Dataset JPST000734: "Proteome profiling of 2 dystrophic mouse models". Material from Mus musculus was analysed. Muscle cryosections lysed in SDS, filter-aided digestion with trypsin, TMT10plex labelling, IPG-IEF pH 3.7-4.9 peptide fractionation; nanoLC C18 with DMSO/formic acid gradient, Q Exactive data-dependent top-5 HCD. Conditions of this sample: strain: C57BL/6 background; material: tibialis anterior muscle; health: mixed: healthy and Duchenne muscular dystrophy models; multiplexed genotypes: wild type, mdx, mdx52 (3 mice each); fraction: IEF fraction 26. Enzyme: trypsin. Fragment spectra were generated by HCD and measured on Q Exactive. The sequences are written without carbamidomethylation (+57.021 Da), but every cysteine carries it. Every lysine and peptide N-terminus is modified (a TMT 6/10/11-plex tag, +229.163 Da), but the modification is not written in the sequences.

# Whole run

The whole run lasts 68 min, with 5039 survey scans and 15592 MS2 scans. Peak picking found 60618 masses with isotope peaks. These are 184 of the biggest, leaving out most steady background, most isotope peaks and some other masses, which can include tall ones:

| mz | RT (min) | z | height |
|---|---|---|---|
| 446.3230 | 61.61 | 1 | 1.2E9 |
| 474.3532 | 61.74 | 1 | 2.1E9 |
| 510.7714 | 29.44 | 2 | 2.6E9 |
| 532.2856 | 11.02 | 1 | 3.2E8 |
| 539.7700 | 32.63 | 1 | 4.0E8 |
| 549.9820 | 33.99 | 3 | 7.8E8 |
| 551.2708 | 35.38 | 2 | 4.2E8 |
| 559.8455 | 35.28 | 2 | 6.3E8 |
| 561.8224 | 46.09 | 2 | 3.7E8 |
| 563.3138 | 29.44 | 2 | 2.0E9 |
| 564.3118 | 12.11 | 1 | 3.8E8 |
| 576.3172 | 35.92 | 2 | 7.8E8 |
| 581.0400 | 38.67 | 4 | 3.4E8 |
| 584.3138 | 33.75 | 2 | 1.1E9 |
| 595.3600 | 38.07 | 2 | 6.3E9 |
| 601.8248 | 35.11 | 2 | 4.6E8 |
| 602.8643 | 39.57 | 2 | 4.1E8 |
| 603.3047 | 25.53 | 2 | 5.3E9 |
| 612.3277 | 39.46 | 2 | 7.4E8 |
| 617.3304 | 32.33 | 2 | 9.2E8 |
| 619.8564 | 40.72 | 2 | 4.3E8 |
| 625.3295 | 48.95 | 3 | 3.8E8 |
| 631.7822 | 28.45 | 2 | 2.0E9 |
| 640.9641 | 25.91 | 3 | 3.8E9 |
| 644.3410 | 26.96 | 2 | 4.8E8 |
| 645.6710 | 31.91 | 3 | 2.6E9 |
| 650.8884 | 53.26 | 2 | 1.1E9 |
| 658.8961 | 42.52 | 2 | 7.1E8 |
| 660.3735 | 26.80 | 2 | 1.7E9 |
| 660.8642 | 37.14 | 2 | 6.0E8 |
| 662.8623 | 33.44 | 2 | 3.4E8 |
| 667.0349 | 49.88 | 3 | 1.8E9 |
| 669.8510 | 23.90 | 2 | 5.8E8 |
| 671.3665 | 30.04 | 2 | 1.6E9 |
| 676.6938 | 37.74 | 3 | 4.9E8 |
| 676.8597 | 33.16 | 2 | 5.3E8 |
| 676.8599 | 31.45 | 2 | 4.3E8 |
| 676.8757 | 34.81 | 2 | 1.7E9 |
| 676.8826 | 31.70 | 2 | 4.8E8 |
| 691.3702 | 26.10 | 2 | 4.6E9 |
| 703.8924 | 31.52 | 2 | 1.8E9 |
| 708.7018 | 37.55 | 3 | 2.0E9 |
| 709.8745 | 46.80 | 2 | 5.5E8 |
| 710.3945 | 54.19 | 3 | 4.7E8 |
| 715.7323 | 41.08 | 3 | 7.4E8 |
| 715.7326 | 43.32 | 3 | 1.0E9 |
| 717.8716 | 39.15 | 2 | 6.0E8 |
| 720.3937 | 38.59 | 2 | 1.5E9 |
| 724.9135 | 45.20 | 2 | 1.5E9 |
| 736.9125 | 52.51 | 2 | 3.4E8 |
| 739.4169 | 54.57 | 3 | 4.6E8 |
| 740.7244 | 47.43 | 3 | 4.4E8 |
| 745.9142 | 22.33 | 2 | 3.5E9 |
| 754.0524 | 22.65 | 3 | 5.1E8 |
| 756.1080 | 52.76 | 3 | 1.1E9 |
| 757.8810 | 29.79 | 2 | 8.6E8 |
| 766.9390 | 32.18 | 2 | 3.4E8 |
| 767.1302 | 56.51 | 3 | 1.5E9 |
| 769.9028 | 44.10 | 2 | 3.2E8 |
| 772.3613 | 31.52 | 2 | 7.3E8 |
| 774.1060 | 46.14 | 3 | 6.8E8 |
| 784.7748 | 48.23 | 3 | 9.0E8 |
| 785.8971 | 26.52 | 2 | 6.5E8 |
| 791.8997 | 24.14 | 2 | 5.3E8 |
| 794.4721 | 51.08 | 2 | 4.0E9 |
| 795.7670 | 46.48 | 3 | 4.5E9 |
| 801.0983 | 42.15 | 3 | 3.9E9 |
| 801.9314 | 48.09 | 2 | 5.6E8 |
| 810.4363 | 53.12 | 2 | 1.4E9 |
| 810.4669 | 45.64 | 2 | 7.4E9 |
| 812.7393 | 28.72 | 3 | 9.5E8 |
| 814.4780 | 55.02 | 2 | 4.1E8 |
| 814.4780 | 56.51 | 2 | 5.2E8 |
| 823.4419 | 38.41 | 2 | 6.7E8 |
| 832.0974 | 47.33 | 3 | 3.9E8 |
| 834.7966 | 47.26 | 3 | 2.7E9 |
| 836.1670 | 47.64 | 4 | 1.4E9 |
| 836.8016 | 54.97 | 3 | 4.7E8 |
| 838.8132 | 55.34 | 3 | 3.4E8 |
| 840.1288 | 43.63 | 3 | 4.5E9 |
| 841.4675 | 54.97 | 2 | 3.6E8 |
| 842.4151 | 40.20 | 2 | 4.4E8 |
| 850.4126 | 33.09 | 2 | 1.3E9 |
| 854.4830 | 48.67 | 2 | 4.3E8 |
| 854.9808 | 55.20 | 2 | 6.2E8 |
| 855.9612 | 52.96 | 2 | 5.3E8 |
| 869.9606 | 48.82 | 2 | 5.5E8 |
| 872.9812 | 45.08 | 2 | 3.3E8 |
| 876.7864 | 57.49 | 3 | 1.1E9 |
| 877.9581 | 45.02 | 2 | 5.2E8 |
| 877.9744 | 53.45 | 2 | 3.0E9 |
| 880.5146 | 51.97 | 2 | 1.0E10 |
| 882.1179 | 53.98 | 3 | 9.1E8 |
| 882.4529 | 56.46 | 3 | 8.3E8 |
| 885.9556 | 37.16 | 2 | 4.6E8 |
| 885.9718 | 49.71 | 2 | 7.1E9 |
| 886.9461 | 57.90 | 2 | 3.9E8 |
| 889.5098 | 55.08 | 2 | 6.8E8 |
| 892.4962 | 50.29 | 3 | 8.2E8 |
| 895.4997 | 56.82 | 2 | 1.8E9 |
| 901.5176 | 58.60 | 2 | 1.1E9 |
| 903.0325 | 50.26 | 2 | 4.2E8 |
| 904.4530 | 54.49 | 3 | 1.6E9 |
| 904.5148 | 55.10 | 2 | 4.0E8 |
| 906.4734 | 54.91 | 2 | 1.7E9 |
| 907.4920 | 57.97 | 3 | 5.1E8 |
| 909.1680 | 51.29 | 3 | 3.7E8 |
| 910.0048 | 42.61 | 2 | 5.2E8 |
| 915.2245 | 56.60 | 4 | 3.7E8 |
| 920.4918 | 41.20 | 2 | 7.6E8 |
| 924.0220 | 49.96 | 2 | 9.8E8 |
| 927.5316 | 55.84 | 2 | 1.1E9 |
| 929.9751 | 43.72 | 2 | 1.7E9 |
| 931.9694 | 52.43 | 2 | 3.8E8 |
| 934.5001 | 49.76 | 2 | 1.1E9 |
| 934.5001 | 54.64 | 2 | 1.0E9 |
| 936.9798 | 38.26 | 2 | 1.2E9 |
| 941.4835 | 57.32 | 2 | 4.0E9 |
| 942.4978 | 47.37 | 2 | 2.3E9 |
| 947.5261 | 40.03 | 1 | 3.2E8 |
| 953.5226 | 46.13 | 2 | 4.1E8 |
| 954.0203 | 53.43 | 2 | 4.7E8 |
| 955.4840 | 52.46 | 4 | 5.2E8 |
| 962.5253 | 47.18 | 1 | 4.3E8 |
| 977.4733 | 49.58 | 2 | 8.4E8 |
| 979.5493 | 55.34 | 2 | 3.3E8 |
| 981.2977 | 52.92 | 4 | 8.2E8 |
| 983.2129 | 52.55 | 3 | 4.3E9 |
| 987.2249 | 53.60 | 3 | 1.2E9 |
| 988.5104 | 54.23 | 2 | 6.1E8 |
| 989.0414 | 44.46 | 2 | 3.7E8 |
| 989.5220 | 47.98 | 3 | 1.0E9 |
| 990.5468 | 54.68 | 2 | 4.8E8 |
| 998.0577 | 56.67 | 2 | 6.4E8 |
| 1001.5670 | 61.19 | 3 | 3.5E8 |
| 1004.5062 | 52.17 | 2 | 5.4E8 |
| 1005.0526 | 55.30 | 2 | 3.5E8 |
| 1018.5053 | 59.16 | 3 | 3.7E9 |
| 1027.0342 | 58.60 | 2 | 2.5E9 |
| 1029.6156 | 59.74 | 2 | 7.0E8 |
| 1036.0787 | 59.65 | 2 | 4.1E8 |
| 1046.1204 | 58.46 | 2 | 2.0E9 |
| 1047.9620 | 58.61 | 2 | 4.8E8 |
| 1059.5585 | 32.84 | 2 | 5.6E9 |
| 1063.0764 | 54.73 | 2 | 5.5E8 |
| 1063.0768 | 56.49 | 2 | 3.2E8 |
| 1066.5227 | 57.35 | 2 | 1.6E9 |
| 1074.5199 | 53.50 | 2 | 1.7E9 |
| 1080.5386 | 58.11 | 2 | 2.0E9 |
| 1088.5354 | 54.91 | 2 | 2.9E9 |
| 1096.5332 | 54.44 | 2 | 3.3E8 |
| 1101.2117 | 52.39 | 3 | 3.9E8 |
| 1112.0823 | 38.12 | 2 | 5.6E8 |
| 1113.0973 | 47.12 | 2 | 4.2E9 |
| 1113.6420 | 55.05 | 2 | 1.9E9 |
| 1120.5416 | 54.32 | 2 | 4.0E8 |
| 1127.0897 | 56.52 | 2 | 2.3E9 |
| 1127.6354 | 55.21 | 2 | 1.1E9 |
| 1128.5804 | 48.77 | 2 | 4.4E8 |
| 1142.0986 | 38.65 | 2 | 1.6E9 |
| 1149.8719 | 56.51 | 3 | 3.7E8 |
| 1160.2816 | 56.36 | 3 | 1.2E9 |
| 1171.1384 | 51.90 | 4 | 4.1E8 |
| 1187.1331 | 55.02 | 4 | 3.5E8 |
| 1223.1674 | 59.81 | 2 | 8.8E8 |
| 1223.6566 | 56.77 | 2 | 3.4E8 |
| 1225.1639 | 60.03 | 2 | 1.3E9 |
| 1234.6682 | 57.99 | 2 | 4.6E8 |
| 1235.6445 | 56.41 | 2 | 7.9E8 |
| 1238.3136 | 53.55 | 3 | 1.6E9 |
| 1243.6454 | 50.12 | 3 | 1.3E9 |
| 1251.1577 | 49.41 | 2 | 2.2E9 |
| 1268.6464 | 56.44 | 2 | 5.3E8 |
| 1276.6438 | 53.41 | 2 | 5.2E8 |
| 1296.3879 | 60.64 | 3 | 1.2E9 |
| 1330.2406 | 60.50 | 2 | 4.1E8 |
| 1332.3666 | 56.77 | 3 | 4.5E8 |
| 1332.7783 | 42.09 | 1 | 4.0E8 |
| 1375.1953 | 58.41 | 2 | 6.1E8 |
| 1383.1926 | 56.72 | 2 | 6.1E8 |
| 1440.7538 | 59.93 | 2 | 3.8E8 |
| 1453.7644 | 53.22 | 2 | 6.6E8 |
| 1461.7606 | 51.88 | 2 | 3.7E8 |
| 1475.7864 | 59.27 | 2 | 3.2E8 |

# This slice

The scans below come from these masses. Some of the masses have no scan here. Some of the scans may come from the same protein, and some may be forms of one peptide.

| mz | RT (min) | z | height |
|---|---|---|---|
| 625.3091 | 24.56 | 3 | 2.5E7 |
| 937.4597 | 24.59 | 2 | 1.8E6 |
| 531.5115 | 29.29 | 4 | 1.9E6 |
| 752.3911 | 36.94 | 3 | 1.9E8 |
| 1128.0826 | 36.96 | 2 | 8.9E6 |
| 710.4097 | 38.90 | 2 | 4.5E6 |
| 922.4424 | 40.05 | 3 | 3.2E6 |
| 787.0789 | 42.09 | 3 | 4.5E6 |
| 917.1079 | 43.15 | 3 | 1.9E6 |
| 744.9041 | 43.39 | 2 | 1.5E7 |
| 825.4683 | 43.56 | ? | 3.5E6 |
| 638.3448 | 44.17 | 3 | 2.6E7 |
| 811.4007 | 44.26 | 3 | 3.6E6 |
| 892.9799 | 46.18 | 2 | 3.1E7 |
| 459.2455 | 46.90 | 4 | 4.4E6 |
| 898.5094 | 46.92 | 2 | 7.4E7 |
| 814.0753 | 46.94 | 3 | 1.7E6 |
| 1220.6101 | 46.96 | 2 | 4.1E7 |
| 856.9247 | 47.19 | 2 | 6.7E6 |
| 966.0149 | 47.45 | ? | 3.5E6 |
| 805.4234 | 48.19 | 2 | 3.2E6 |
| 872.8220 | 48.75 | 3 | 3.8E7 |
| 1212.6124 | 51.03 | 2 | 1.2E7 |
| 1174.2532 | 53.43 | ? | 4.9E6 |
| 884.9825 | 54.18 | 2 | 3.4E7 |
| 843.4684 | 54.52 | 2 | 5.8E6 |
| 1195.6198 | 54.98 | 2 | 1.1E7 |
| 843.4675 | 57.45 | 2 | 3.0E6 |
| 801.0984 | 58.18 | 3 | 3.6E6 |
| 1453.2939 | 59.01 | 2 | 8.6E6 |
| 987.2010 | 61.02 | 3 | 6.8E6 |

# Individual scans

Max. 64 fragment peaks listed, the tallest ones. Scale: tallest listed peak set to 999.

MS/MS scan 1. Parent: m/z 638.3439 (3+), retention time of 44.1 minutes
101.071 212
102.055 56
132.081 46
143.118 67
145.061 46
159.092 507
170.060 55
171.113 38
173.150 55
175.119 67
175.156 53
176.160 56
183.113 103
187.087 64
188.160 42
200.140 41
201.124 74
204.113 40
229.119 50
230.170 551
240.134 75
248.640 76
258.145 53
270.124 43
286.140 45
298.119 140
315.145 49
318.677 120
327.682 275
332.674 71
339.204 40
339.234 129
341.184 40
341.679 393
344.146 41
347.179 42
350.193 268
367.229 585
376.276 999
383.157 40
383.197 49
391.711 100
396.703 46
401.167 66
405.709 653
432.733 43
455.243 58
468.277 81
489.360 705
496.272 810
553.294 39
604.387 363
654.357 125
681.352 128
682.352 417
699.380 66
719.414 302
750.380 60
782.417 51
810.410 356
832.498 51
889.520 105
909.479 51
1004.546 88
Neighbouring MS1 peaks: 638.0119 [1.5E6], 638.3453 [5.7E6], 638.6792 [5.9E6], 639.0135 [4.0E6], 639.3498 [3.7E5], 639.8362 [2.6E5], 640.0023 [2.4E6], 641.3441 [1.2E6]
Explained peaks:
ion	m/z
immonium Q	101.071
immonium E	102.055
GL-CO internal	143.118
immonium W	159.092
GL internal	171.113
LD-CO internal	201.124
LD internal	229.119
cleaved tag	230.170
b2++	248.640
N[Deamidated]GL internal	286.140
WQ internal	315.145
b3-H2O++	332.674
a1	339.234
b3++	341.679
LDD internal	344.146
b1	367.229
y1	376.276
b4-H2O++	396.703
N[Deamidated]GLD internal	401.167
b4++	405.709
b5++	455.243
a2	468.277
y2	489.360
b2	496.272
y3	604.387
a3	654.357
b3	682.352
y4	719.414
a4	782.417
b4	810.410
y5	832.498
y6	889.520
b5	909.479
y7	1004.546
Proposed peptides:
1) HEWQVN[Deamidated]GLDDIK 0.99
From: Cofilin-2 (Cfl2, P45591)

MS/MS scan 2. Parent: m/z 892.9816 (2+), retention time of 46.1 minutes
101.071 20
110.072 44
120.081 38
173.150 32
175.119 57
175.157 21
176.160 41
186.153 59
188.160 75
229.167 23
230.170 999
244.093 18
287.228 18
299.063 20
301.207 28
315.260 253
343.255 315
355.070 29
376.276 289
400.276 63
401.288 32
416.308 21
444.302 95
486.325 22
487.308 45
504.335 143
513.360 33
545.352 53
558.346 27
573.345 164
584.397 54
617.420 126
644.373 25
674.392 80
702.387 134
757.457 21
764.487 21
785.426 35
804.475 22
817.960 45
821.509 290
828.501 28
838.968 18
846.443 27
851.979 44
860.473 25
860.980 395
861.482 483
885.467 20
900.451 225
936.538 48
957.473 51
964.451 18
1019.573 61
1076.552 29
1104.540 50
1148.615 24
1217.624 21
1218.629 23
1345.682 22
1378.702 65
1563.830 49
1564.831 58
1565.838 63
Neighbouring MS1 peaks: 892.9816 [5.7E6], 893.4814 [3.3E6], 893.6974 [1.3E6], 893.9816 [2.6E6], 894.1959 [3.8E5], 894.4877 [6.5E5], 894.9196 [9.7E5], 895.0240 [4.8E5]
Explained peaks:
ion	m/z
immonium Q	101.071
immonium F	120.081
cleaved tag	230.170
a1	315.260
b1	343.255
y1	376.276
a2	416.308
b2	444.302
y2-H2O	486.325
y2-NH3	487.308
y2	504.335
a3	545.352
b3	573.345
y3	617.420
a4	674.392
b4	702.387
y4	764.487
b5-CH4SO	785.426
y5-NH3	804.475
y5	821.509
precursor-CH4SO++	860.980
precursor-CH4SO++ M+1	861.482
b6-CH4SO	900.451
y6	936.538
b7-CH4SO	957.473
b6	964.451
y7-CH4SO	1019.573
b8-CH4SO	1104.540
y8-CH4SO	1148.615
b9-CH4SO	1217.624
b9-CH4SO M+1	1218.629
b10-CH4SO	1345.682
y10-CH4SO	1378.702
Proposed peptides:
1) ITEEM[Oxidation]DGFLQK 0.99
From: Phosphomannomutase 2 (Pmm2, Q9Z2M7)

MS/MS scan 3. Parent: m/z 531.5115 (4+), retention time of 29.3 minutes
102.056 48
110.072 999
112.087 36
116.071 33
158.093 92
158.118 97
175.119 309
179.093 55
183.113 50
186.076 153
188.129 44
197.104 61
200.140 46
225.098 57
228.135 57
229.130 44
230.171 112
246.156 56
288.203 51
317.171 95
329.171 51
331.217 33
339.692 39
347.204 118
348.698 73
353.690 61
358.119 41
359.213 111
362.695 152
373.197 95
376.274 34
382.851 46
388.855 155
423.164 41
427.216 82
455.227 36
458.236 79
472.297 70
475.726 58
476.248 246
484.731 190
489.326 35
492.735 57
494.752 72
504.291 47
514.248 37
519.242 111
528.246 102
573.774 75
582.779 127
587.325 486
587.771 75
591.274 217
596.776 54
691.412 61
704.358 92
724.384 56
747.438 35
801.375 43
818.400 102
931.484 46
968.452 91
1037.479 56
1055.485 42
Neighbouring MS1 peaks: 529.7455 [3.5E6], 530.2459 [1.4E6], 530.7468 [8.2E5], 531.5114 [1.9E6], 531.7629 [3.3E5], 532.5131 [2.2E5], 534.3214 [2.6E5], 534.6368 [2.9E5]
Explained peaks:
ion	m/z
immonium E	102.056
immonium H	110.072
immonium R-NH3	112.087
y1-NH3	158.093
y1	175.119
SH-CO internal	197.104
LN-CO internal	200.140
SH internal	225.098
LN internal	228.135
y2-NH3	229.130
cleaved tag	230.171
y2	246.156
a1	331.217
y3	347.204
b4-H2O++	353.690
b1	359.213
b4++	362.695
b5++	427.216
y4-H2O	458.236
b2	472.297
b6-H2O++	475.726
y4	476.248
b6++	484.731
b7-H2O++	519.242
b7++	528.246
b3	587.325
b8-H2O++	587.771
y5	591.274
b8++	596.776
y6	704.358
b4	724.384
y7-NH3	801.375
y7	818.400
y8	931.484
b6	968.452
b7-H2O	1037.479
b7	1055.485
Proposed peptides:
1) ELDHEDSHLNLDETAR 0.99
From: Bromodomain-containing protein 9 (Brd9, Q3UQU0)

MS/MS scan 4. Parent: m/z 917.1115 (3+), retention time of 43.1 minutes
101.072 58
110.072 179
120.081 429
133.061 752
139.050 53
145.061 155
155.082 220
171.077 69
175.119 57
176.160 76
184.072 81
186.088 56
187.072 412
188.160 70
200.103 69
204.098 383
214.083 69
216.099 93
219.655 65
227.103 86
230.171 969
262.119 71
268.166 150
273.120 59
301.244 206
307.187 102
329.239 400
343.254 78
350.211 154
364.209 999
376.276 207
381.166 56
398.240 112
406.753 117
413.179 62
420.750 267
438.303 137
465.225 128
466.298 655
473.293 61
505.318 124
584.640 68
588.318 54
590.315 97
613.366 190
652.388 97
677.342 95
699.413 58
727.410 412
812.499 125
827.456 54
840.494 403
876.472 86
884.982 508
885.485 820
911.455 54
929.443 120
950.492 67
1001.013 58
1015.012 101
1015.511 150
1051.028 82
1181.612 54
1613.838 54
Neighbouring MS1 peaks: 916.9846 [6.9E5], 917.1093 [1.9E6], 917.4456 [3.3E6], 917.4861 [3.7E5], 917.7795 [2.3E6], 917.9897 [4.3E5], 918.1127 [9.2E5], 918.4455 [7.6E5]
Explained peaks:
ion	m/z
immonium H	110.072
immonium F	120.081
y1	133.061
SG internal	145.061
y2-H2O	186.088
y2-NH3	187.072
GAA internal	200.103
y2	204.098
SGA internal	216.099
PE internal	227.103
cleaved tag	230.171
FN internal	262.119
GSGA internal	273.120
a1	301.244
b3++	307.187
b1	329.239
b4++	364.209
b5++	420.750
a2	438.303
b2	466.298
DK internal	473.293
DDK internal	588.318
b3	613.366
a4	699.413
b4	727.410
a5	812.499
b10++	827.456
b5	840.494
PEDDKD internal	929.443
b12++	950.492
b13++	1015.012
b13++ M+1	1015.511
b8	1181.612
Proposed peptides:
1) VHFNLPEDDKDMEASSGSGAAN 0.99
From: Myopalladin (Mypn, Q5DTJ9)

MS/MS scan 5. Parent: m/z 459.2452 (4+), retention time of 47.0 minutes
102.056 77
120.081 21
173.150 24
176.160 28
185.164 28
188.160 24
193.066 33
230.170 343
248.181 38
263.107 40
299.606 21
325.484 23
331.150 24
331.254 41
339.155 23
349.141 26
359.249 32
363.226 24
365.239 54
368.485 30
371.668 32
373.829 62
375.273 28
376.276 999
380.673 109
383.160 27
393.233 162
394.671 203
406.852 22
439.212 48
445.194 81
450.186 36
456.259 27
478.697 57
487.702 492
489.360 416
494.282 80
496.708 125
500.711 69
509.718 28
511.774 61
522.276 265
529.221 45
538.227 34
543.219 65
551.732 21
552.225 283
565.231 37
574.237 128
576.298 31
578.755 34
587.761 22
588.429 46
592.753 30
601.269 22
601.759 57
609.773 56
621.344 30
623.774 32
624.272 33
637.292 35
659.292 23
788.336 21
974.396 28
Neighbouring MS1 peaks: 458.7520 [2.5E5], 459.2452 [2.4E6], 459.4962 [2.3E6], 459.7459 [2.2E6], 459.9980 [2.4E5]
Explained peaks: -
Proposed peptides: unassigned

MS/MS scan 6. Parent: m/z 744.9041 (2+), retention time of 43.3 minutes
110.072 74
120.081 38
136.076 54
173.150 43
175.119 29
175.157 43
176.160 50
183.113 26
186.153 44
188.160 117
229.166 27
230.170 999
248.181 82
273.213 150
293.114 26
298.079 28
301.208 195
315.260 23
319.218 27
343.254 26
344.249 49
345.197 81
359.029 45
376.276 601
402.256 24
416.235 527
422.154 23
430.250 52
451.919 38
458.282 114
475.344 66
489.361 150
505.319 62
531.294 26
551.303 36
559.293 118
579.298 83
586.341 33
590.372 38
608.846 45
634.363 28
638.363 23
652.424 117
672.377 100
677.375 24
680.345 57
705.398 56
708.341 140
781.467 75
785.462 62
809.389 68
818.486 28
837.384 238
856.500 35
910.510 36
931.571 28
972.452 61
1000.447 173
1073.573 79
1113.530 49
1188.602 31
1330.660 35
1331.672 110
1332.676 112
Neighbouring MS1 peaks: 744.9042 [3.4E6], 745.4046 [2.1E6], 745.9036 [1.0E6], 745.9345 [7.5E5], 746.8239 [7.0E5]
Explained peaks:
ion	m/z
immonium Y	136.076
cleaved tag	230.170
a1	273.213
YE internal	293.114
b1	301.208
y1	376.276
b2	416.235
YEE internal	422.154
y2	489.361
a3	551.303
b3	579.298
y3	652.424
a4	680.345
b4	708.341
y4	781.467
a5	809.389
b5	837.384
y5	910.510
a6	972.452
b6	1000.447
y6	1073.573
b7	1113.530
y7	1188.602
Proposed peptides:
1) ADYEEYIK 0.99
From: Glycogen phosphorylase, muscle form (Pygm, Q9WUB3)

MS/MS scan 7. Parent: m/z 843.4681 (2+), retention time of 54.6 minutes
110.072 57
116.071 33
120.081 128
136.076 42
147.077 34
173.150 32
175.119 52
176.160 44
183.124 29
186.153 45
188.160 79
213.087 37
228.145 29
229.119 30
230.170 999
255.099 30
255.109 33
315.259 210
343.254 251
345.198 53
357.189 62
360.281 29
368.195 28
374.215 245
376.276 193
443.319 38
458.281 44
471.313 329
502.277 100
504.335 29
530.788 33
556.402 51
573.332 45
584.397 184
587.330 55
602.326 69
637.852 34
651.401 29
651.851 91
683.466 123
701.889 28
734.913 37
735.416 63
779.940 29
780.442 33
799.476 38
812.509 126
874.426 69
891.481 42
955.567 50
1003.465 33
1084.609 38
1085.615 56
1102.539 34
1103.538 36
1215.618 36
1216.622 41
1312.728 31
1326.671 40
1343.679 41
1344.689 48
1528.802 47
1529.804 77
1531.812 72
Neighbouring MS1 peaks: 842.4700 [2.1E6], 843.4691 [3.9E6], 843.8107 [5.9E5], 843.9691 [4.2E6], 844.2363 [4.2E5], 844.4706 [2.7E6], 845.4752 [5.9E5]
Explained peaks:
ion	m/z
y1	147.077
cleaved tag	230.170
a1	315.259
b1	343.254
y3-NH3	357.189
y3	374.215
a2	443.319
b2	471.313
a3	556.402
b3	584.397
y5	602.326
b10++	734.913
b10++ M+1	735.416
b6	955.567
b7	1084.609
y9	1102.539
y9 M+1	1103.538
y10	1215.618
y10 M+1	1216.622
b9	1312.728
y11	1343.679
y11 M+1	1344.689
Proposed peptides:
1) IQLLEEELDRAQ 0.99
From: Tropomyosin alpha-4 chain (Tpm4, Q6IRU2)

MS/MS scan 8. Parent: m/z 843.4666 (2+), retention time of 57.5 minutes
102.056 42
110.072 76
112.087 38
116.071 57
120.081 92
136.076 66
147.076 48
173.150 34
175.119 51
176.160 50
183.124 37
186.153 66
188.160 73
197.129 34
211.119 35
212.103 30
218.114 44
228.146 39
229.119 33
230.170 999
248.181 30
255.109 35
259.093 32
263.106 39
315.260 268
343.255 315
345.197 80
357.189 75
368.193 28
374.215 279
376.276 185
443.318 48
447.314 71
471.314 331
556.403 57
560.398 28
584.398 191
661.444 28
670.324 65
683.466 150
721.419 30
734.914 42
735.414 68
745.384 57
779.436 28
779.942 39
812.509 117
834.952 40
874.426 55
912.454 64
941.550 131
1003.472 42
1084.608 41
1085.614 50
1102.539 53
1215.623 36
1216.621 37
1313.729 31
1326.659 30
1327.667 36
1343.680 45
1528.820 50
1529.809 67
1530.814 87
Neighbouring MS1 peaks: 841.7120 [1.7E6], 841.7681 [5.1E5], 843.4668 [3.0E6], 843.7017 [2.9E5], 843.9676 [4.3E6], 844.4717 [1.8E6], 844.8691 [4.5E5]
Same precursor as scan 7, but 3 min later. Recurring here: scan 7's b3, b7, b10++, y1, y3, y9, y10 and y11.
Explained peaks:
ion	m/z
immonium E	102.056
immonium R-NH3	112.087
y1	147.076
y2	218.114
cleaved tag	230.170
a1	315.260
b1	343.255
y3-NH3	357.189
y3	374.215
a2	443.318
b2	471.314
a3	556.403
b3	584.398
b10++	734.914
b10++ M+1	735.414
precursor-NH3++	834.952
b7	1084.608
b7 M+1	1085.614
y9	1102.539
y10	1215.623
y10 M+1	1216.621
y11-NH3	1326.659
y11-NH3 M+1	1327.667
y11	1343.680
Proposed peptides:
1) IQLLEEELDRAQ 0.99
From: Tropomyosin alpha-4 chain (Tpm4, Q6IRU2)

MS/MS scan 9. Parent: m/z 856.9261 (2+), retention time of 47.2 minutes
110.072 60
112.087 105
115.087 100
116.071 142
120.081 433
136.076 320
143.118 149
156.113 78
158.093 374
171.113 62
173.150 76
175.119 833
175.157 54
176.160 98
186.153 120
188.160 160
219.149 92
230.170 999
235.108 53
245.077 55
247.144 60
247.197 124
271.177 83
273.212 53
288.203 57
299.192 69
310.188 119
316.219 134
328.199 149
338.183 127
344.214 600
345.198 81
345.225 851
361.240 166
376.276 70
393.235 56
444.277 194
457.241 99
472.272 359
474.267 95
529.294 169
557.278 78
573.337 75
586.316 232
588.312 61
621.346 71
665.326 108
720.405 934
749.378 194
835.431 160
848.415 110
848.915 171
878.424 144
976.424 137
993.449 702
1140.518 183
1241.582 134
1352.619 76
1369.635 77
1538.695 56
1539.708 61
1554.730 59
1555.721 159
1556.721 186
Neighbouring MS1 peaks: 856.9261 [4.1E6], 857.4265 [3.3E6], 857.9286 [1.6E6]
Explained peaks:
ion	m/z
immonium R-NH3	112.087
immonium F	120.081
immonium Y	136.076
GL-CO internal	143.118
y1-NH3	158.093
GL internal	171.113
y1	175.119
FV-CO internal	219.149
cleaved tag	230.170
ED internal	245.077
FV internal	247.144
y2-NH3	271.177
y2	288.203
y3-NH3	328.199
b1	345.198
y3	345.225
y4-NH3	457.241
y4	474.267
y5	573.337
y6	720.405
y7	835.431
precursor-NH3++	848.415
precursor-NH3++ M+1	848.915
Proposed peptides:
1) DTGT[Dehydrated]YEDFVEGLR 0.35
2) DT[Dehydrated]GTYEDFVEGLR 0.35
3) D[Dehydrated]TGTYEDFVEGLR 0.10
4) DTGTYE[Dehydrated]DFVEGLR 0.10
From: Myosin light chain 3 (Myl3, P09542)

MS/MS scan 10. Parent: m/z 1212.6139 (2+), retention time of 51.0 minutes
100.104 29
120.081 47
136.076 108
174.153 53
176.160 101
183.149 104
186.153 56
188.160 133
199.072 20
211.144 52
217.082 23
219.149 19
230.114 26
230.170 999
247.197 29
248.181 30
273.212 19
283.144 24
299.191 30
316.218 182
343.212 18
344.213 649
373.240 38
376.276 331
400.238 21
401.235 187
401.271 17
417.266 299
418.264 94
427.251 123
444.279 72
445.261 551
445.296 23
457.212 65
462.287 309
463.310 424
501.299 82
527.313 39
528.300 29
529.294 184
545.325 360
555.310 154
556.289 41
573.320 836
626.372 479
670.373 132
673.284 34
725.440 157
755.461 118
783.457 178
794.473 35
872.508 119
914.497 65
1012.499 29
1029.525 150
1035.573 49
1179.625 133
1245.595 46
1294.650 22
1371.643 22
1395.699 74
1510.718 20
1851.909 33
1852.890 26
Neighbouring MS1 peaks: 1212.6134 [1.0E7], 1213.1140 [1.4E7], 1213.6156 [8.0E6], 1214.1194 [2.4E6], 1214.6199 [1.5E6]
Explained peaks:
ion	m/z
immonium F	120.081
immonium Y	136.076
PI-CO internal	183.149
DT-H2O internal	199.072
PI internal	211.144
DT internal	217.082
TQ internal	230.114
cleaved tag	230.170
a1	316.218
b1	344.213
y1	376.276
a2	417.266
b2-H2O	427.251
b2	445.261
y2-H2O	445.296
PIMD internal	457.212
y2	463.310
a3	545.325
b3-H2O	555.310
b3-NH3	556.289
b3	573.320
y3	626.372
b4	670.373
PIMDTD internal	673.284
y4	725.440
a5	755.461
b5	783.457
y5	872.508
b6	914.497
b7-NH3	1012.499
b7	1029.525
y6	1035.573
y8	1179.625
b9	1245.595
y9	1294.650
b11-H2O	1371.643
y10	1395.699
y11	1510.718
y14	1851.909
Proposed peptides:
1) NTQPIMDTDGSYFVYSK 0.99
From: Anti-H5N1 hemagglutinin monoclonal anitbody H5M9 heavy chain (U5LP42)

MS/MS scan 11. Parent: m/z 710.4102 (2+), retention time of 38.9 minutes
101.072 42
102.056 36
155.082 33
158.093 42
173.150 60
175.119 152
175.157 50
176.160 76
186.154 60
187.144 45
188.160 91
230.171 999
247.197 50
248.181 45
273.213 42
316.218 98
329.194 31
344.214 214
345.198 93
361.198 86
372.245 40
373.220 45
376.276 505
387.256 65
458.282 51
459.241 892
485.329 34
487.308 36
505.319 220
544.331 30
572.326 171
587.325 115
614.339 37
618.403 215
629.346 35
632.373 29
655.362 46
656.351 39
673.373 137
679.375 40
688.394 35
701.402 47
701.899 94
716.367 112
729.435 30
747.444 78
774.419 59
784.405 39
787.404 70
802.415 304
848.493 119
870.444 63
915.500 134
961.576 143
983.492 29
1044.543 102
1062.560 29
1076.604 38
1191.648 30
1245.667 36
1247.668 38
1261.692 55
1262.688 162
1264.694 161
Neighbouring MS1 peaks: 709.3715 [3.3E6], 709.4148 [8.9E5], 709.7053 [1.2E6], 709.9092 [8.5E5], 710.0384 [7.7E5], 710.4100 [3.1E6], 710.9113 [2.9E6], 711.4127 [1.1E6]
Explained peaks:
ion	m/z
immonium E	102.056
cleaved tag	230.171
a1	316.218
b1	344.214
y1	376.276
b2	459.241
y2-H2O	487.308
y2	505.319
a3	544.331
b3	572.326
y3	618.403
b4-H2O	655.362
b4-NH3	656.351
b4	673.373
precursor-H2O++	701.402
precursor-NH3++	701.899
y4-H2O	729.435
y4	747.444
a5	774.419
b5-H2O	784.405
b5	802.415
y5	848.493
b6	915.500
y6	961.576
b7	1044.543
y7	1076.604
Proposed peptides:
1) NDLTEIEK 0.99
From: Proteasome activator complex subunit 4 (Psme4, Q5SSW2)

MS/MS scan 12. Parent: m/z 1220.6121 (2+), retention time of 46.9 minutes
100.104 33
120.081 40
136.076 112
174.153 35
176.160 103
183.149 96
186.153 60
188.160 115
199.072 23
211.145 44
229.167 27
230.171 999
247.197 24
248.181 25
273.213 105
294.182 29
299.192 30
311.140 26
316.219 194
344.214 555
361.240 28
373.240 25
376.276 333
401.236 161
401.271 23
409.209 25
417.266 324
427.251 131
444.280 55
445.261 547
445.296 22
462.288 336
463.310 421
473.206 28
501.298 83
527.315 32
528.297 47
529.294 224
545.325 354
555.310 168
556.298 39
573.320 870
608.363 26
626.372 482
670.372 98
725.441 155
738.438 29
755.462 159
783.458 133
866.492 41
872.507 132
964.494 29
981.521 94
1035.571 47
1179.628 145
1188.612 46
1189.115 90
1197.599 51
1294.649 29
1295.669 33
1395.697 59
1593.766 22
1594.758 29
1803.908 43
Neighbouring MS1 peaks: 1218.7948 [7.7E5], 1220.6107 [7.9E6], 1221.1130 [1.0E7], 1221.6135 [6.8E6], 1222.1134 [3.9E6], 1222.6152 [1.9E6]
Compared with scan 10, this peptide measures about 16.00 Da heavier. Shared peaks include that scan's y2, y3, y4, y5, y6, y8, y9 and y10.
Explained peaks:
ion	m/z
immonium F	120.081
immonium Y	136.076
PI-CO internal	183.149
PI internal	211.145
cleaved tag	230.171
YF internal	311.140
a1	316.219
b1	344.214
y1	376.276
a2	417.266
b2-H2O	427.251
b2	445.261
y2-H2O	445.296
y2	463.310
PIM[Oxidation]D internal	473.206
a3	545.325
b3-H2O	555.310
b3-NH3	556.298
b3	573.320
y3-H2O	608.363
y3	626.372
b4	670.372
y4	725.441
a5	755.462
b5	783.458
b6-CH4SO	866.492
y5	872.507
b7-CH4SO	981.521
y6	1035.571
y8	1179.628
precursor-CH4SO++	1188.612
precursor-CH4SO++ M+1	1189.115
b9-CH4SO	1197.599
y9	1294.649
y10	1395.697
y12-CH4SO	1593.766
y12-CH4SO M+1	1594.758
y14-CH4SO	1803.908
Proposed peptides:
1) NTQPIM[Oxidation]DTDGSYFVYSK 0.99
From: Anti-H5N1 hemagglutinin monoclonal anitbody H5M9 heavy chain (U5LP42)

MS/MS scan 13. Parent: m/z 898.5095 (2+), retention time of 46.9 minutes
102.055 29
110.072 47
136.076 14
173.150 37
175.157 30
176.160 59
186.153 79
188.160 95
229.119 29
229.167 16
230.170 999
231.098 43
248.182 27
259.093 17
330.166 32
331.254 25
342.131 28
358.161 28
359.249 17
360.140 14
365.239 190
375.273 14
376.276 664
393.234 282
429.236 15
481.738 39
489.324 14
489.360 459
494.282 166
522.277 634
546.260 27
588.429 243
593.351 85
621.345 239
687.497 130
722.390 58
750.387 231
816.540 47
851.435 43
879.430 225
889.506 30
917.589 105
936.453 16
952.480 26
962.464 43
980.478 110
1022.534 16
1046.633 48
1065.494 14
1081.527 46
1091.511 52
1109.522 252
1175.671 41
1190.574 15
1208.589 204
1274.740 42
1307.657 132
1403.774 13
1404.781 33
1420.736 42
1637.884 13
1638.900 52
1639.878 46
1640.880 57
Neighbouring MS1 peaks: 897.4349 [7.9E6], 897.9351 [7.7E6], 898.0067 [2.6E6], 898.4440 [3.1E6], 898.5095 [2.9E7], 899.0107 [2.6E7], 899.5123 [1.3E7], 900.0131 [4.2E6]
Explained peaks:
ion	m/z
immonium E	102.055
immonium Y	136.076
EV internal	229.119
cleaved tag	230.170
ET internal	231.098
EE internal	259.093
TEV internal	330.166
EET-H2O internal	342.131
EVE internal	358.161
y1-NH3	359.249
EET internal	360.140
a1	365.239
y1	376.276
b1	393.234
TEVV internal	429.236
y2	489.360
a2	494.282
b2	522.277
y3	588.429
a3	593.351
b3	621.345
y4	687.497
a4	722.390
b4	750.387
y5	816.540
a5	851.435
b5	879.430
precursor-H2O++	889.506
y6	917.589
a6	952.480
b6-H2O	962.464
b6	980.478
y7	1046.633
a7	1081.527
b7-H2O	1091.511
b7	1109.522
y8	1175.671
b8-H2O	1190.574
b8	1208.589
y9	1274.740
b9	1307.657
y10	1403.774
b10	1420.736
Proposed peptides:
1) YEVEETEVVIK 0.99
From: Caldesmon 1 (Cald1, E9QA15)

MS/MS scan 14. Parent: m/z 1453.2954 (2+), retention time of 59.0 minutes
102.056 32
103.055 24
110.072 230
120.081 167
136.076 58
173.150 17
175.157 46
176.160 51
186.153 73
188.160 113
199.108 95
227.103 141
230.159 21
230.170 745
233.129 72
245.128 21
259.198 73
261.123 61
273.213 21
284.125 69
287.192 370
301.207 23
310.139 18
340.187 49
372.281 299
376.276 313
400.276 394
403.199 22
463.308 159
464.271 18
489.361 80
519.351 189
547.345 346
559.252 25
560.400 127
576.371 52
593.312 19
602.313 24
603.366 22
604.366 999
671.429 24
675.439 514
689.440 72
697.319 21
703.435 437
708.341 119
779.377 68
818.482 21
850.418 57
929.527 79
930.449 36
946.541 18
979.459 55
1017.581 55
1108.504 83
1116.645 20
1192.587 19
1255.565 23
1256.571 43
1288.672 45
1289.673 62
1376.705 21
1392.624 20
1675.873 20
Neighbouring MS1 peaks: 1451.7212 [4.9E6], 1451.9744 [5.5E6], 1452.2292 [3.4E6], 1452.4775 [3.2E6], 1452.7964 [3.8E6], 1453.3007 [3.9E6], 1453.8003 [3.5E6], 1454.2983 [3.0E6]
Explained peaks:
ion	m/z
immonium E	102.056
immonium F	120.081
TP internal	199.108
PE internal	227.103
cleaved tag	230.170
a1	259.198
PEG internal	284.125
b1	287.192
PEL internal	340.187
a2	372.281
y1	376.276
b2	400.276
y2	489.361
a3	519.351
b3	547.345
PEGFQ internal	559.252
y3	560.400
a4	576.371
b4	604.366
y4-H2O	671.429
a5	675.439
y4	689.440
b5	703.435
y5	818.482
b7	929.527
y6	946.541
y7	1017.581
y8	1116.645
Proposed peptides:
1) GLFGVPELSTPEGFQVAQEEALK isolated at M+1 0.95
From: Mitochondrial intermediate peptidase (Mipep, A6H611)

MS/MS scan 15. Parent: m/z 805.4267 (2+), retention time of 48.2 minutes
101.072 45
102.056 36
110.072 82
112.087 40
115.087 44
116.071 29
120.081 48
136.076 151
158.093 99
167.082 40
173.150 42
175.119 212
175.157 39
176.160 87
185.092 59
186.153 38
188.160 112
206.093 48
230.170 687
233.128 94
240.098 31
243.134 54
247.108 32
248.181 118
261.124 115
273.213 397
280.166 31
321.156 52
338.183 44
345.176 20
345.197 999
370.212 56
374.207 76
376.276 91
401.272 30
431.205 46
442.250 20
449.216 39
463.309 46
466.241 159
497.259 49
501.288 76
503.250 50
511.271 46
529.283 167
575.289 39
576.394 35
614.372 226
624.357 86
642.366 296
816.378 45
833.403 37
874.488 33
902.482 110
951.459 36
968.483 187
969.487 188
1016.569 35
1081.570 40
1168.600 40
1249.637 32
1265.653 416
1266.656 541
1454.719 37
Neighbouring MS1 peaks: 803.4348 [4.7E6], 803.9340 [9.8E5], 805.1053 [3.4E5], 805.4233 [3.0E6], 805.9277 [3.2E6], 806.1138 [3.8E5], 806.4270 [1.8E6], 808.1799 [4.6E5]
Explained peaks:
ion	m/z
immonium Q	101.072
immonium E	102.056
immonium R-NH3	112.087
immonium Y	136.076
y1-NH3	158.093
PS-H2O internal	167.082
y1	175.119
PS internal	185.092
cleaved tag	230.170
PY-CO internal	233.128
LE internal	243.134
PY internal	261.124
y2-NH3	321.156
y2	338.183
b1	345.197
LPY internal	374.207
b2	442.250
y3-NH3	449.216
y3	466.241
a3	501.288
PYLE internal	503.250
b3-H2O	511.271
b3	529.283
a4	614.372
b4-H2O	624.357
b4	642.366
a6	874.488
b6	902.482
y7-NH3	951.459
y7	968.483
y7 M+1	969.487
y8	1081.570
y9	1168.600
y10	1265.653
y10 M+1	1266.656
Proposed peptides:
1) DPSLPYLEQYR 0.99
From: TBC1 domain family member 9 (Tbc1d9, Q3UYK3) (or a close relative)

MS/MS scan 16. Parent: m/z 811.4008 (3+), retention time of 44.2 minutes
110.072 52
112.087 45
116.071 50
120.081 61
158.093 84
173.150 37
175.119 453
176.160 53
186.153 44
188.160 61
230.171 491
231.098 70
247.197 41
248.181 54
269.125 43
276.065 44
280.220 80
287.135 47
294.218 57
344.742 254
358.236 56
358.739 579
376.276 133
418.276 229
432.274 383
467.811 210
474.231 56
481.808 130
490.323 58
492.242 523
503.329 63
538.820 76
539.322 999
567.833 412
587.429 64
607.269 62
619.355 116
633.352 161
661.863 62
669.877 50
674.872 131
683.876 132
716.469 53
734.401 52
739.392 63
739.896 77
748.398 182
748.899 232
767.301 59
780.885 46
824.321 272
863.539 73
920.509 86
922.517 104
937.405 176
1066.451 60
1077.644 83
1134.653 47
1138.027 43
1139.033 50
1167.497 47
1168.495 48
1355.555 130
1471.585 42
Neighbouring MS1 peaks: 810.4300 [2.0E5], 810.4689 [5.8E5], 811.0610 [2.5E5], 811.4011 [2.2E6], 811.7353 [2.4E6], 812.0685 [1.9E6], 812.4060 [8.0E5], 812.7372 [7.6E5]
Explained peaks:
ion	m/z
immonium R-NH3	112.087
immonium F	120.081
y1-NH3	158.093
y1	175.119
cleaved tag	230.171
TE internal	231.098
CD internal	276.065
y2-NH3	287.135
b1++	294.218
b2++	358.739
b3++	432.274
y4-H2O	474.231
b4++	481.808
y4	492.242
b5++	539.322
b6++	567.833
b1	587.429
y5	607.269
b7++	633.352
b8-H2O++	674.872
b8++	683.876
b2	716.469
b9-H2O++	739.392
b9-H2O++ M+1	739.896
b9++	748.398
b9++ M+1	748.899
y6	767.301
y7	824.321
b3	863.539
y8	937.405
y9	1066.451
b5	1077.644
b6	1134.653
y10	1167.497
y10 M+1	1168.495
y12	1355.555
Proposed peptides:
1) KEFVDGMTELGCDSTER 0.99
From: DCN1-like protein 2 (Dcun1d2, Q8BZJ7)

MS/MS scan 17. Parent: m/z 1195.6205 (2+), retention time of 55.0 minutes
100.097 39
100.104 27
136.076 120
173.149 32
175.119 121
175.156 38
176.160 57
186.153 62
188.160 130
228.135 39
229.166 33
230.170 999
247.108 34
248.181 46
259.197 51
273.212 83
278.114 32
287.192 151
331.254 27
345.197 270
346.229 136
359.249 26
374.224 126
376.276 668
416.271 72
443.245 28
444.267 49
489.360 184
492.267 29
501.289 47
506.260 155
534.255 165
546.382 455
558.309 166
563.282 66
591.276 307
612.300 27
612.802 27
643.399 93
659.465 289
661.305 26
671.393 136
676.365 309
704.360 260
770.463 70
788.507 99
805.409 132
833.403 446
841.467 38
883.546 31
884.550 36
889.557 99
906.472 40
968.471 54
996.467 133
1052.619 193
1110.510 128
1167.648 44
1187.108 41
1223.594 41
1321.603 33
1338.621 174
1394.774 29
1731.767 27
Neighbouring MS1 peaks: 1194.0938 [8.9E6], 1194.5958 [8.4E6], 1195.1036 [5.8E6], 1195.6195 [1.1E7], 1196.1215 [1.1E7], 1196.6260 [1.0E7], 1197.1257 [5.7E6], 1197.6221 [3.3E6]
Explained peaks:
ion	m/z
immonium Y	136.076
NL internal	228.135
cleaved tag	230.170
a1	259.197
YN internal	278.114
b1	287.192
a2	346.229
y1-NH3	359.249
b2	374.224
y1	376.276
y2	489.360
a3	506.260
b3	534.255
y3	546.382
a4	563.282
b4	591.276
y4	659.465
a5	676.365
b5	704.360
y5	788.507
a6	805.409
b6	833.403
y6	889.557
a7	968.471
b7	996.467
y7	1052.619
b8	1110.510
y8	1167.648
precursor-NH3++	1187.108
b9	1223.594
b10-NH3	1321.603
b10	1338.621
y10	1394.774
b13	1731.767
Proposed peptides:
1) GSCGLEYNLDYTELGLK 0.99
From: Store-operated calcium entry-associated regulatory factor (Saraf, Q8R3Q0)

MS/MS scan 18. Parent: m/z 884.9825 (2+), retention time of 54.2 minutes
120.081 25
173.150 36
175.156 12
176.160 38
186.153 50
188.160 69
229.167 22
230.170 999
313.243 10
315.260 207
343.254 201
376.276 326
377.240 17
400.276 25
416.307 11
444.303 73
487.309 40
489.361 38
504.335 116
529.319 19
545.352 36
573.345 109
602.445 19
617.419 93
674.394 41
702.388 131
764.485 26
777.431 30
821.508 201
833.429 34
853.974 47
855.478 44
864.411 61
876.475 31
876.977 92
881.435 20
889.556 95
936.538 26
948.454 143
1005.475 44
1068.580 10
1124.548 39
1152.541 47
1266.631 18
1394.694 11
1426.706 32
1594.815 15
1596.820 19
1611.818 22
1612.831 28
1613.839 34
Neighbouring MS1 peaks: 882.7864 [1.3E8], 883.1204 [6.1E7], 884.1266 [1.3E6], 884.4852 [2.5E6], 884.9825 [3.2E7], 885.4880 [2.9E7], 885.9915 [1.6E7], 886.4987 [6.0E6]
Against scan 2, this peptide measures about 16.00 Da lighter. Recurring here: that scan's b3, b4, y1, y2, y3, y4, y5 and y6. Shifted by that mass: that scan's b6 to 948.454.
Explained peaks:
ion	m/z
immonium F	120.081
cleaved tag	230.170
a1	315.260
b1	343.254
y1	376.276
a2	416.307
b2	444.303
y2-NH3	487.309
y2	504.335
a3	545.352
b3	573.345
y3	617.419
a4	674.394
b4	702.388
y4	764.485
y5	821.508
b5	833.429
precursor-NH3++	876.475
y6	936.538
b6	948.454
b7	1005.475
a8	1124.548
b8	1152.541
y10	1426.706
Proposed peptides:
1) ITEEMDGFLQK 0.99
From: Phosphomannomutase 2 (Pmm2, Q9Z2M7)

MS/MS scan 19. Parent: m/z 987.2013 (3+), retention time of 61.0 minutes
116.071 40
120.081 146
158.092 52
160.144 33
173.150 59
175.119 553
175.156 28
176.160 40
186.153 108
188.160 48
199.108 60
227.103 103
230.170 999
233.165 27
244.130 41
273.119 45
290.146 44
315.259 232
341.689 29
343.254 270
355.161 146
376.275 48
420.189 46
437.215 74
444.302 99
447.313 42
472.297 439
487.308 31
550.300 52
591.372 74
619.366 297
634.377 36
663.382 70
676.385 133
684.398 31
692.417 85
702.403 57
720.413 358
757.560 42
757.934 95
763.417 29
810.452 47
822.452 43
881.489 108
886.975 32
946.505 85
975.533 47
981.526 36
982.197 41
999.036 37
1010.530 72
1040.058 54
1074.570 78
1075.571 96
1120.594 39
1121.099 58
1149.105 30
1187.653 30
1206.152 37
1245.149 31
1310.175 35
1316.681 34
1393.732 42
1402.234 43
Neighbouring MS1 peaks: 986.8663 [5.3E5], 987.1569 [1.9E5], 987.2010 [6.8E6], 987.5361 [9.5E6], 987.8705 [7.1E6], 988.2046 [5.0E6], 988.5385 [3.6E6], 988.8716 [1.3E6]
Explained peaks:
ion	m/z
immonium F	120.081
y1-NH3	158.092
y1	175.119
TP internal	199.108
PE internal	227.103
cleaved tag	230.170
y2-NH3	273.119
y2	290.146
a1	315.259
b1	343.254
PEQ internal	355.161
y3-NH3	420.189
y3	437.215
a2	444.302
b2	472.297
KE internal	487.308
y4	550.300
a3	591.372
b3	619.366
EFK internal	634.377
y5	663.382
y9++	684.398
a4	692.417
b4-H2O	702.403
b4	720.413
y10++	757.934
EEFK internal	763.417
y6	810.452
y11++	822.452
y7	881.489
y12++	886.975
b6	946.505
b12++	975.533
precursor-NH3+++	981.526
y14-NH3++	999.036
y8	1010.530
b13++	1040.058
b7	1074.570
b14++	1075.571
y16++	1120.594
y16++ M+1	1121.099
b15++	1149.105
b8	1187.653
Proposed peptides:
1) IEFTPEQIEEFKEAFLLFDR 0.99
From: Myosin light chain 3 (Myl3, P09542)

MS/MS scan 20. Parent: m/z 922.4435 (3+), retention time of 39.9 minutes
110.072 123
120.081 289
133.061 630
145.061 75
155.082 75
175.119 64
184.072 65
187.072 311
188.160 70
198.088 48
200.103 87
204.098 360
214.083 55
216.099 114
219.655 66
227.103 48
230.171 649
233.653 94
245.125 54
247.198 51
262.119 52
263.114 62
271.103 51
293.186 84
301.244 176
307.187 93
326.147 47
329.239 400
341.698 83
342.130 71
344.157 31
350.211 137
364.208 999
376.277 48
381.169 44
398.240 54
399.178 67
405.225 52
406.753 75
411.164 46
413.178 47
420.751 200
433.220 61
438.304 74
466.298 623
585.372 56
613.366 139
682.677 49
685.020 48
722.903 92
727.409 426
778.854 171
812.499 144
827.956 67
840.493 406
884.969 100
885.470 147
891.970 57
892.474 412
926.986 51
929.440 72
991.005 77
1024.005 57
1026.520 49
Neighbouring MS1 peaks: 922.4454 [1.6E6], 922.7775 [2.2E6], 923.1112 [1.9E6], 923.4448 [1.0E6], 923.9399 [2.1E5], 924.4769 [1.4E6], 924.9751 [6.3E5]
Against scan 4, this peptide measures about 16.00 Da heavier. Shared peaks include that scan's b3, b3++, b4, b4++, b5, b5++, y1 and y2.
Explained peaks:
ion	m/z
immonium H	110.072
immonium F	120.081
y1	133.061
SG internal	145.061
y2-NH3	187.072
SGA-H2O internal	198.088
GAA internal	200.103
y2	204.098
SGA internal	216.099
PE internal	227.103
cleaved tag	230.171
b2++	233.653
FN internal	262.119
a1	301.244
b3++	307.187
b1	329.239
PED internal	342.130
b4++	364.208
HFN internal	399.178
b5++	420.751
a2	438.304
b2	466.298
a3	585.372
b3	613.366
b4	727.409
a5	812.499
b5	840.493
b11++	884.969
b11++ M+1	885.470
PEDDKD internal	929.440
Proposed peptides:
1) VHFNLPEDDKDM[Oxidation]EASSGSGAAN 0.90
From: Myopalladin (Mypn, Q5DTJ9)

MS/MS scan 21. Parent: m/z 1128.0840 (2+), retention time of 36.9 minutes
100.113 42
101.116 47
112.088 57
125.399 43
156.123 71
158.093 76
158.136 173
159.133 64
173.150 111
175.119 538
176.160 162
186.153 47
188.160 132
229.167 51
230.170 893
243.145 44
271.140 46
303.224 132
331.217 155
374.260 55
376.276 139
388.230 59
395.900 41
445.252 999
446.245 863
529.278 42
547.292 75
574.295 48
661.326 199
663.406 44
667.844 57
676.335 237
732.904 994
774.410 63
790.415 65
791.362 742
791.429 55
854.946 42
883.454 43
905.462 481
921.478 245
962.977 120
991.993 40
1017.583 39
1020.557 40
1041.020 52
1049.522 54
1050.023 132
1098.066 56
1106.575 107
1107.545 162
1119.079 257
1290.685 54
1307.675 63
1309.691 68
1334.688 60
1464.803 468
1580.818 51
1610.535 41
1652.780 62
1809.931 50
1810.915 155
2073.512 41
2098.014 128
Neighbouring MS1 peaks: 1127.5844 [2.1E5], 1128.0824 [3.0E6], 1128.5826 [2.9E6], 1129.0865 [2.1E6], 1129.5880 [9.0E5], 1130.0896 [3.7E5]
Explained peaks:
ion	m/z
immonium R-NH3	112.088
y1-NH3	158.093
y1	175.119
cleaved tag	230.170
GGGV internal	271.140
a1	303.224
b1	331.217
y4	388.230
y5	445.252
b2	446.245
b3-H2O	529.278
b3	547.292
y6	574.295
y7	661.326
b8++	667.844
b4	676.335
y12++	732.904
y8	774.410
y13++	790.415
b5	791.362
y14++	854.946
y15++	905.462
y9	921.478
b14++	962.977
b16++	1041.020
y11	1107.545
precursor-H2O++	1119.079
b8	1334.688
y12	1464.803
y15	1809.931
b12	1810.915
Proposed peptides:
1) TDTEDKGEFLSEGGGVR 0.99
From: Fibrinogen alpha chain (Fga, E9PV24)

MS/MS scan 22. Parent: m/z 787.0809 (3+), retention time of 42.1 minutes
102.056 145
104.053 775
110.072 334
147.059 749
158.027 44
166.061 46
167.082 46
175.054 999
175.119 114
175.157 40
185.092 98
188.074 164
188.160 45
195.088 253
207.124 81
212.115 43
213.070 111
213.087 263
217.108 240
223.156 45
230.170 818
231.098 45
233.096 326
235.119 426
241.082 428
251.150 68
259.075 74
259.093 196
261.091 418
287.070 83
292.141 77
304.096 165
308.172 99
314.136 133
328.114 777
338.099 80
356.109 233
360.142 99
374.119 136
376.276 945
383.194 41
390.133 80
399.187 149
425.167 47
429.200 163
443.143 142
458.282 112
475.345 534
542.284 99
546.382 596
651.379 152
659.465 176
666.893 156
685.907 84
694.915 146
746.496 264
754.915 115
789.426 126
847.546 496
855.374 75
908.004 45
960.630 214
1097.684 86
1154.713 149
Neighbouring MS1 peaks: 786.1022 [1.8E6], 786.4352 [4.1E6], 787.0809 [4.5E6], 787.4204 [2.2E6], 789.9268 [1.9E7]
Explained peaks: -
Proposed peptides: none found

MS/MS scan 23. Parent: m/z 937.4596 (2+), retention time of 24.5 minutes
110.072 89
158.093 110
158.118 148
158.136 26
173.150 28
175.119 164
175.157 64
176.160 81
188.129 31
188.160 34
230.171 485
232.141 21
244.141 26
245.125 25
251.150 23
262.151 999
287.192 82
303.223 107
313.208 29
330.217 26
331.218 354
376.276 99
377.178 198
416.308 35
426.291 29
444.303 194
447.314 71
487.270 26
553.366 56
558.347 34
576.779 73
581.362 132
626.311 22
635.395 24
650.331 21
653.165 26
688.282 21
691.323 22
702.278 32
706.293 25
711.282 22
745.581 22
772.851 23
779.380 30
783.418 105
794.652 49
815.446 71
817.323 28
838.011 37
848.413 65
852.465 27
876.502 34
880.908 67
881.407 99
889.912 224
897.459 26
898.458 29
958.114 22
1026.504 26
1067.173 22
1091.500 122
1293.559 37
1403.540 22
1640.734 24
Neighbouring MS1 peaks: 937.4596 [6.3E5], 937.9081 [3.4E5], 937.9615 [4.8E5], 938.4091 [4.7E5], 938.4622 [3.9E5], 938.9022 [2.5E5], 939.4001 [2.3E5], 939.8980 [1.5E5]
Explained peaks:
ion	m/z
immonium H	110.072
y1-NH3	158.093
y1	175.119
cleaved tag	230.171
y2-H2O	244.141
y2-NH3	245.125
LH internal	251.150
y2	262.151
a1	303.223
b1	331.218
y3	377.178
a2	416.308
b2-H2O	426.291
b2	444.303
a3	553.366
b9-H2O++	576.779
b3	581.362
b10-H2O++	626.311
b5	783.418
y8	848.413
b6	897.459
b6 M+1	898.458
b7	1026.504
y10	1091.500
y12	1293.559
Proposed peptides:
1) TLHSDNEGSVIDDSR 0.99
From: AH receptor-interacting protein (Aip, O08915)

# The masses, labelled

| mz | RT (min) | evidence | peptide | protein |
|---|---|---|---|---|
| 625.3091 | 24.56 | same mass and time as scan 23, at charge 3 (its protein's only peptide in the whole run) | TLHSDNEGSVIDDSR | Aip (rests on one peptide) |
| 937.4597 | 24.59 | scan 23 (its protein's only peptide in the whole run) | TLHSDNEGSVIDDSR | Aip (rests on one peptide) |
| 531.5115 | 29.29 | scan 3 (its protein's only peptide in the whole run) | ELDHEDSHLNLDETAR | Brd9 (rests on one peptide) |
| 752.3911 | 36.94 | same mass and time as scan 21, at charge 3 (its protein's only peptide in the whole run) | TDTEDKGEFLSEGGGVR | Fga (rests on one peptide) |
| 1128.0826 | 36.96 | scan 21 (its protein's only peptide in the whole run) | TDTEDKGEFLSEGGGVR | Fga (rests on one peptide) |
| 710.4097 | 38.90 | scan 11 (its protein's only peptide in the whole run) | NDLTEIEK | Psme4 (rests on one peptide) |
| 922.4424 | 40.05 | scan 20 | VHFNLPEDDKDM[Oxidation]EASSGSGAAN | Mypn |
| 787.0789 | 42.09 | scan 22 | no label | - |
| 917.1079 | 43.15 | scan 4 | VHFNLPEDDKDMEASSGSGAAN | Mypn |
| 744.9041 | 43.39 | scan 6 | ADYEEYIK | Pygm |
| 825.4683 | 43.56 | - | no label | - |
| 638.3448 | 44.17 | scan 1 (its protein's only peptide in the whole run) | HEWQVN[Deamidated]GLDDIK | Cfl2 (rests on one peptide) |
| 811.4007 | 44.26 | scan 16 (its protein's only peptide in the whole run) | KEFVDGMTELGCDSTER | Dcun1d2 (rests on one peptide) |
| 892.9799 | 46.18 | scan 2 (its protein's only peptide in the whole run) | ITEEM[Oxidation]DGFLQK | Pmm2 (rests on one peptide) |
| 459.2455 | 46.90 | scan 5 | no label | - |
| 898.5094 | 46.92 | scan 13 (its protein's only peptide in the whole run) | YEVEETEVVIK | Cald1 (rests on one peptide) |
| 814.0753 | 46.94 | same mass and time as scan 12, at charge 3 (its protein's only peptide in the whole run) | NTQPIM[Oxidation]DTDGSYFVYSK | Anti-H5N1 hemagglutinin monoclonal anitbody H5M9 heavy chain (U5LP42) (rests on one peptide) |
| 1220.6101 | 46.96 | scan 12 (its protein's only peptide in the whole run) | NTQPIM[Oxidation]DTDGSYFVYSK | Anti-H5N1 hemagglutinin monoclonal anitbody H5M9 heavy chain (U5LP42) (rests on one peptide) |
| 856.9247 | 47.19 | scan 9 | DTGT[Dehydrated]YEDFVEGLR (site uncertain) | Myl3 |
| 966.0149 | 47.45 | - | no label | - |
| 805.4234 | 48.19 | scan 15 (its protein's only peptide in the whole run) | DPSLPYLEQYR | Tbc1d9 (or a close relative) (rests on one peptide) |
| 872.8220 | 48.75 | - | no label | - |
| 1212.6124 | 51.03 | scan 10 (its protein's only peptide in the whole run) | NTQPIMDTDGSYFVYSK | Anti-H5N1 hemagglutinin monoclonal anitbody H5M9 heavy chain (U5LP42) (rests on one peptide) |
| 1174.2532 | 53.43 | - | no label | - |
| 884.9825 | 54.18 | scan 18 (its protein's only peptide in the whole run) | ITEEMDGFLQK | Pmm2 (rests on one peptide) |
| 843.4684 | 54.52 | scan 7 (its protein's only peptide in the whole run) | IQLLEEELDRAQ | Tpm4 (rests on one peptide) |
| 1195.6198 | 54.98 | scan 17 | GSCGLEYNLDYTELGLK | Saraf |
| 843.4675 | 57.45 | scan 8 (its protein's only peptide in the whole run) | IQLLEEELDRAQ | Tpm4 (rests on one peptide) |
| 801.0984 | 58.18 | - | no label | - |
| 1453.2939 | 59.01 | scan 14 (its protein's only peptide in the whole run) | GLFGVPELSTPEGFQVAQEEALK isolated at M+1 | Mipep (rests on one peptide) |
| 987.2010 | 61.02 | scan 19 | IEFTPEQIEEFKEAFLLFDR | Myl3 |

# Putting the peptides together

- Scans 9 and 19: 2 peptides of Myosin light chain 3 (Myl3, P09542). These scans cover residues 53-72 and 135-147 of its 204 residues.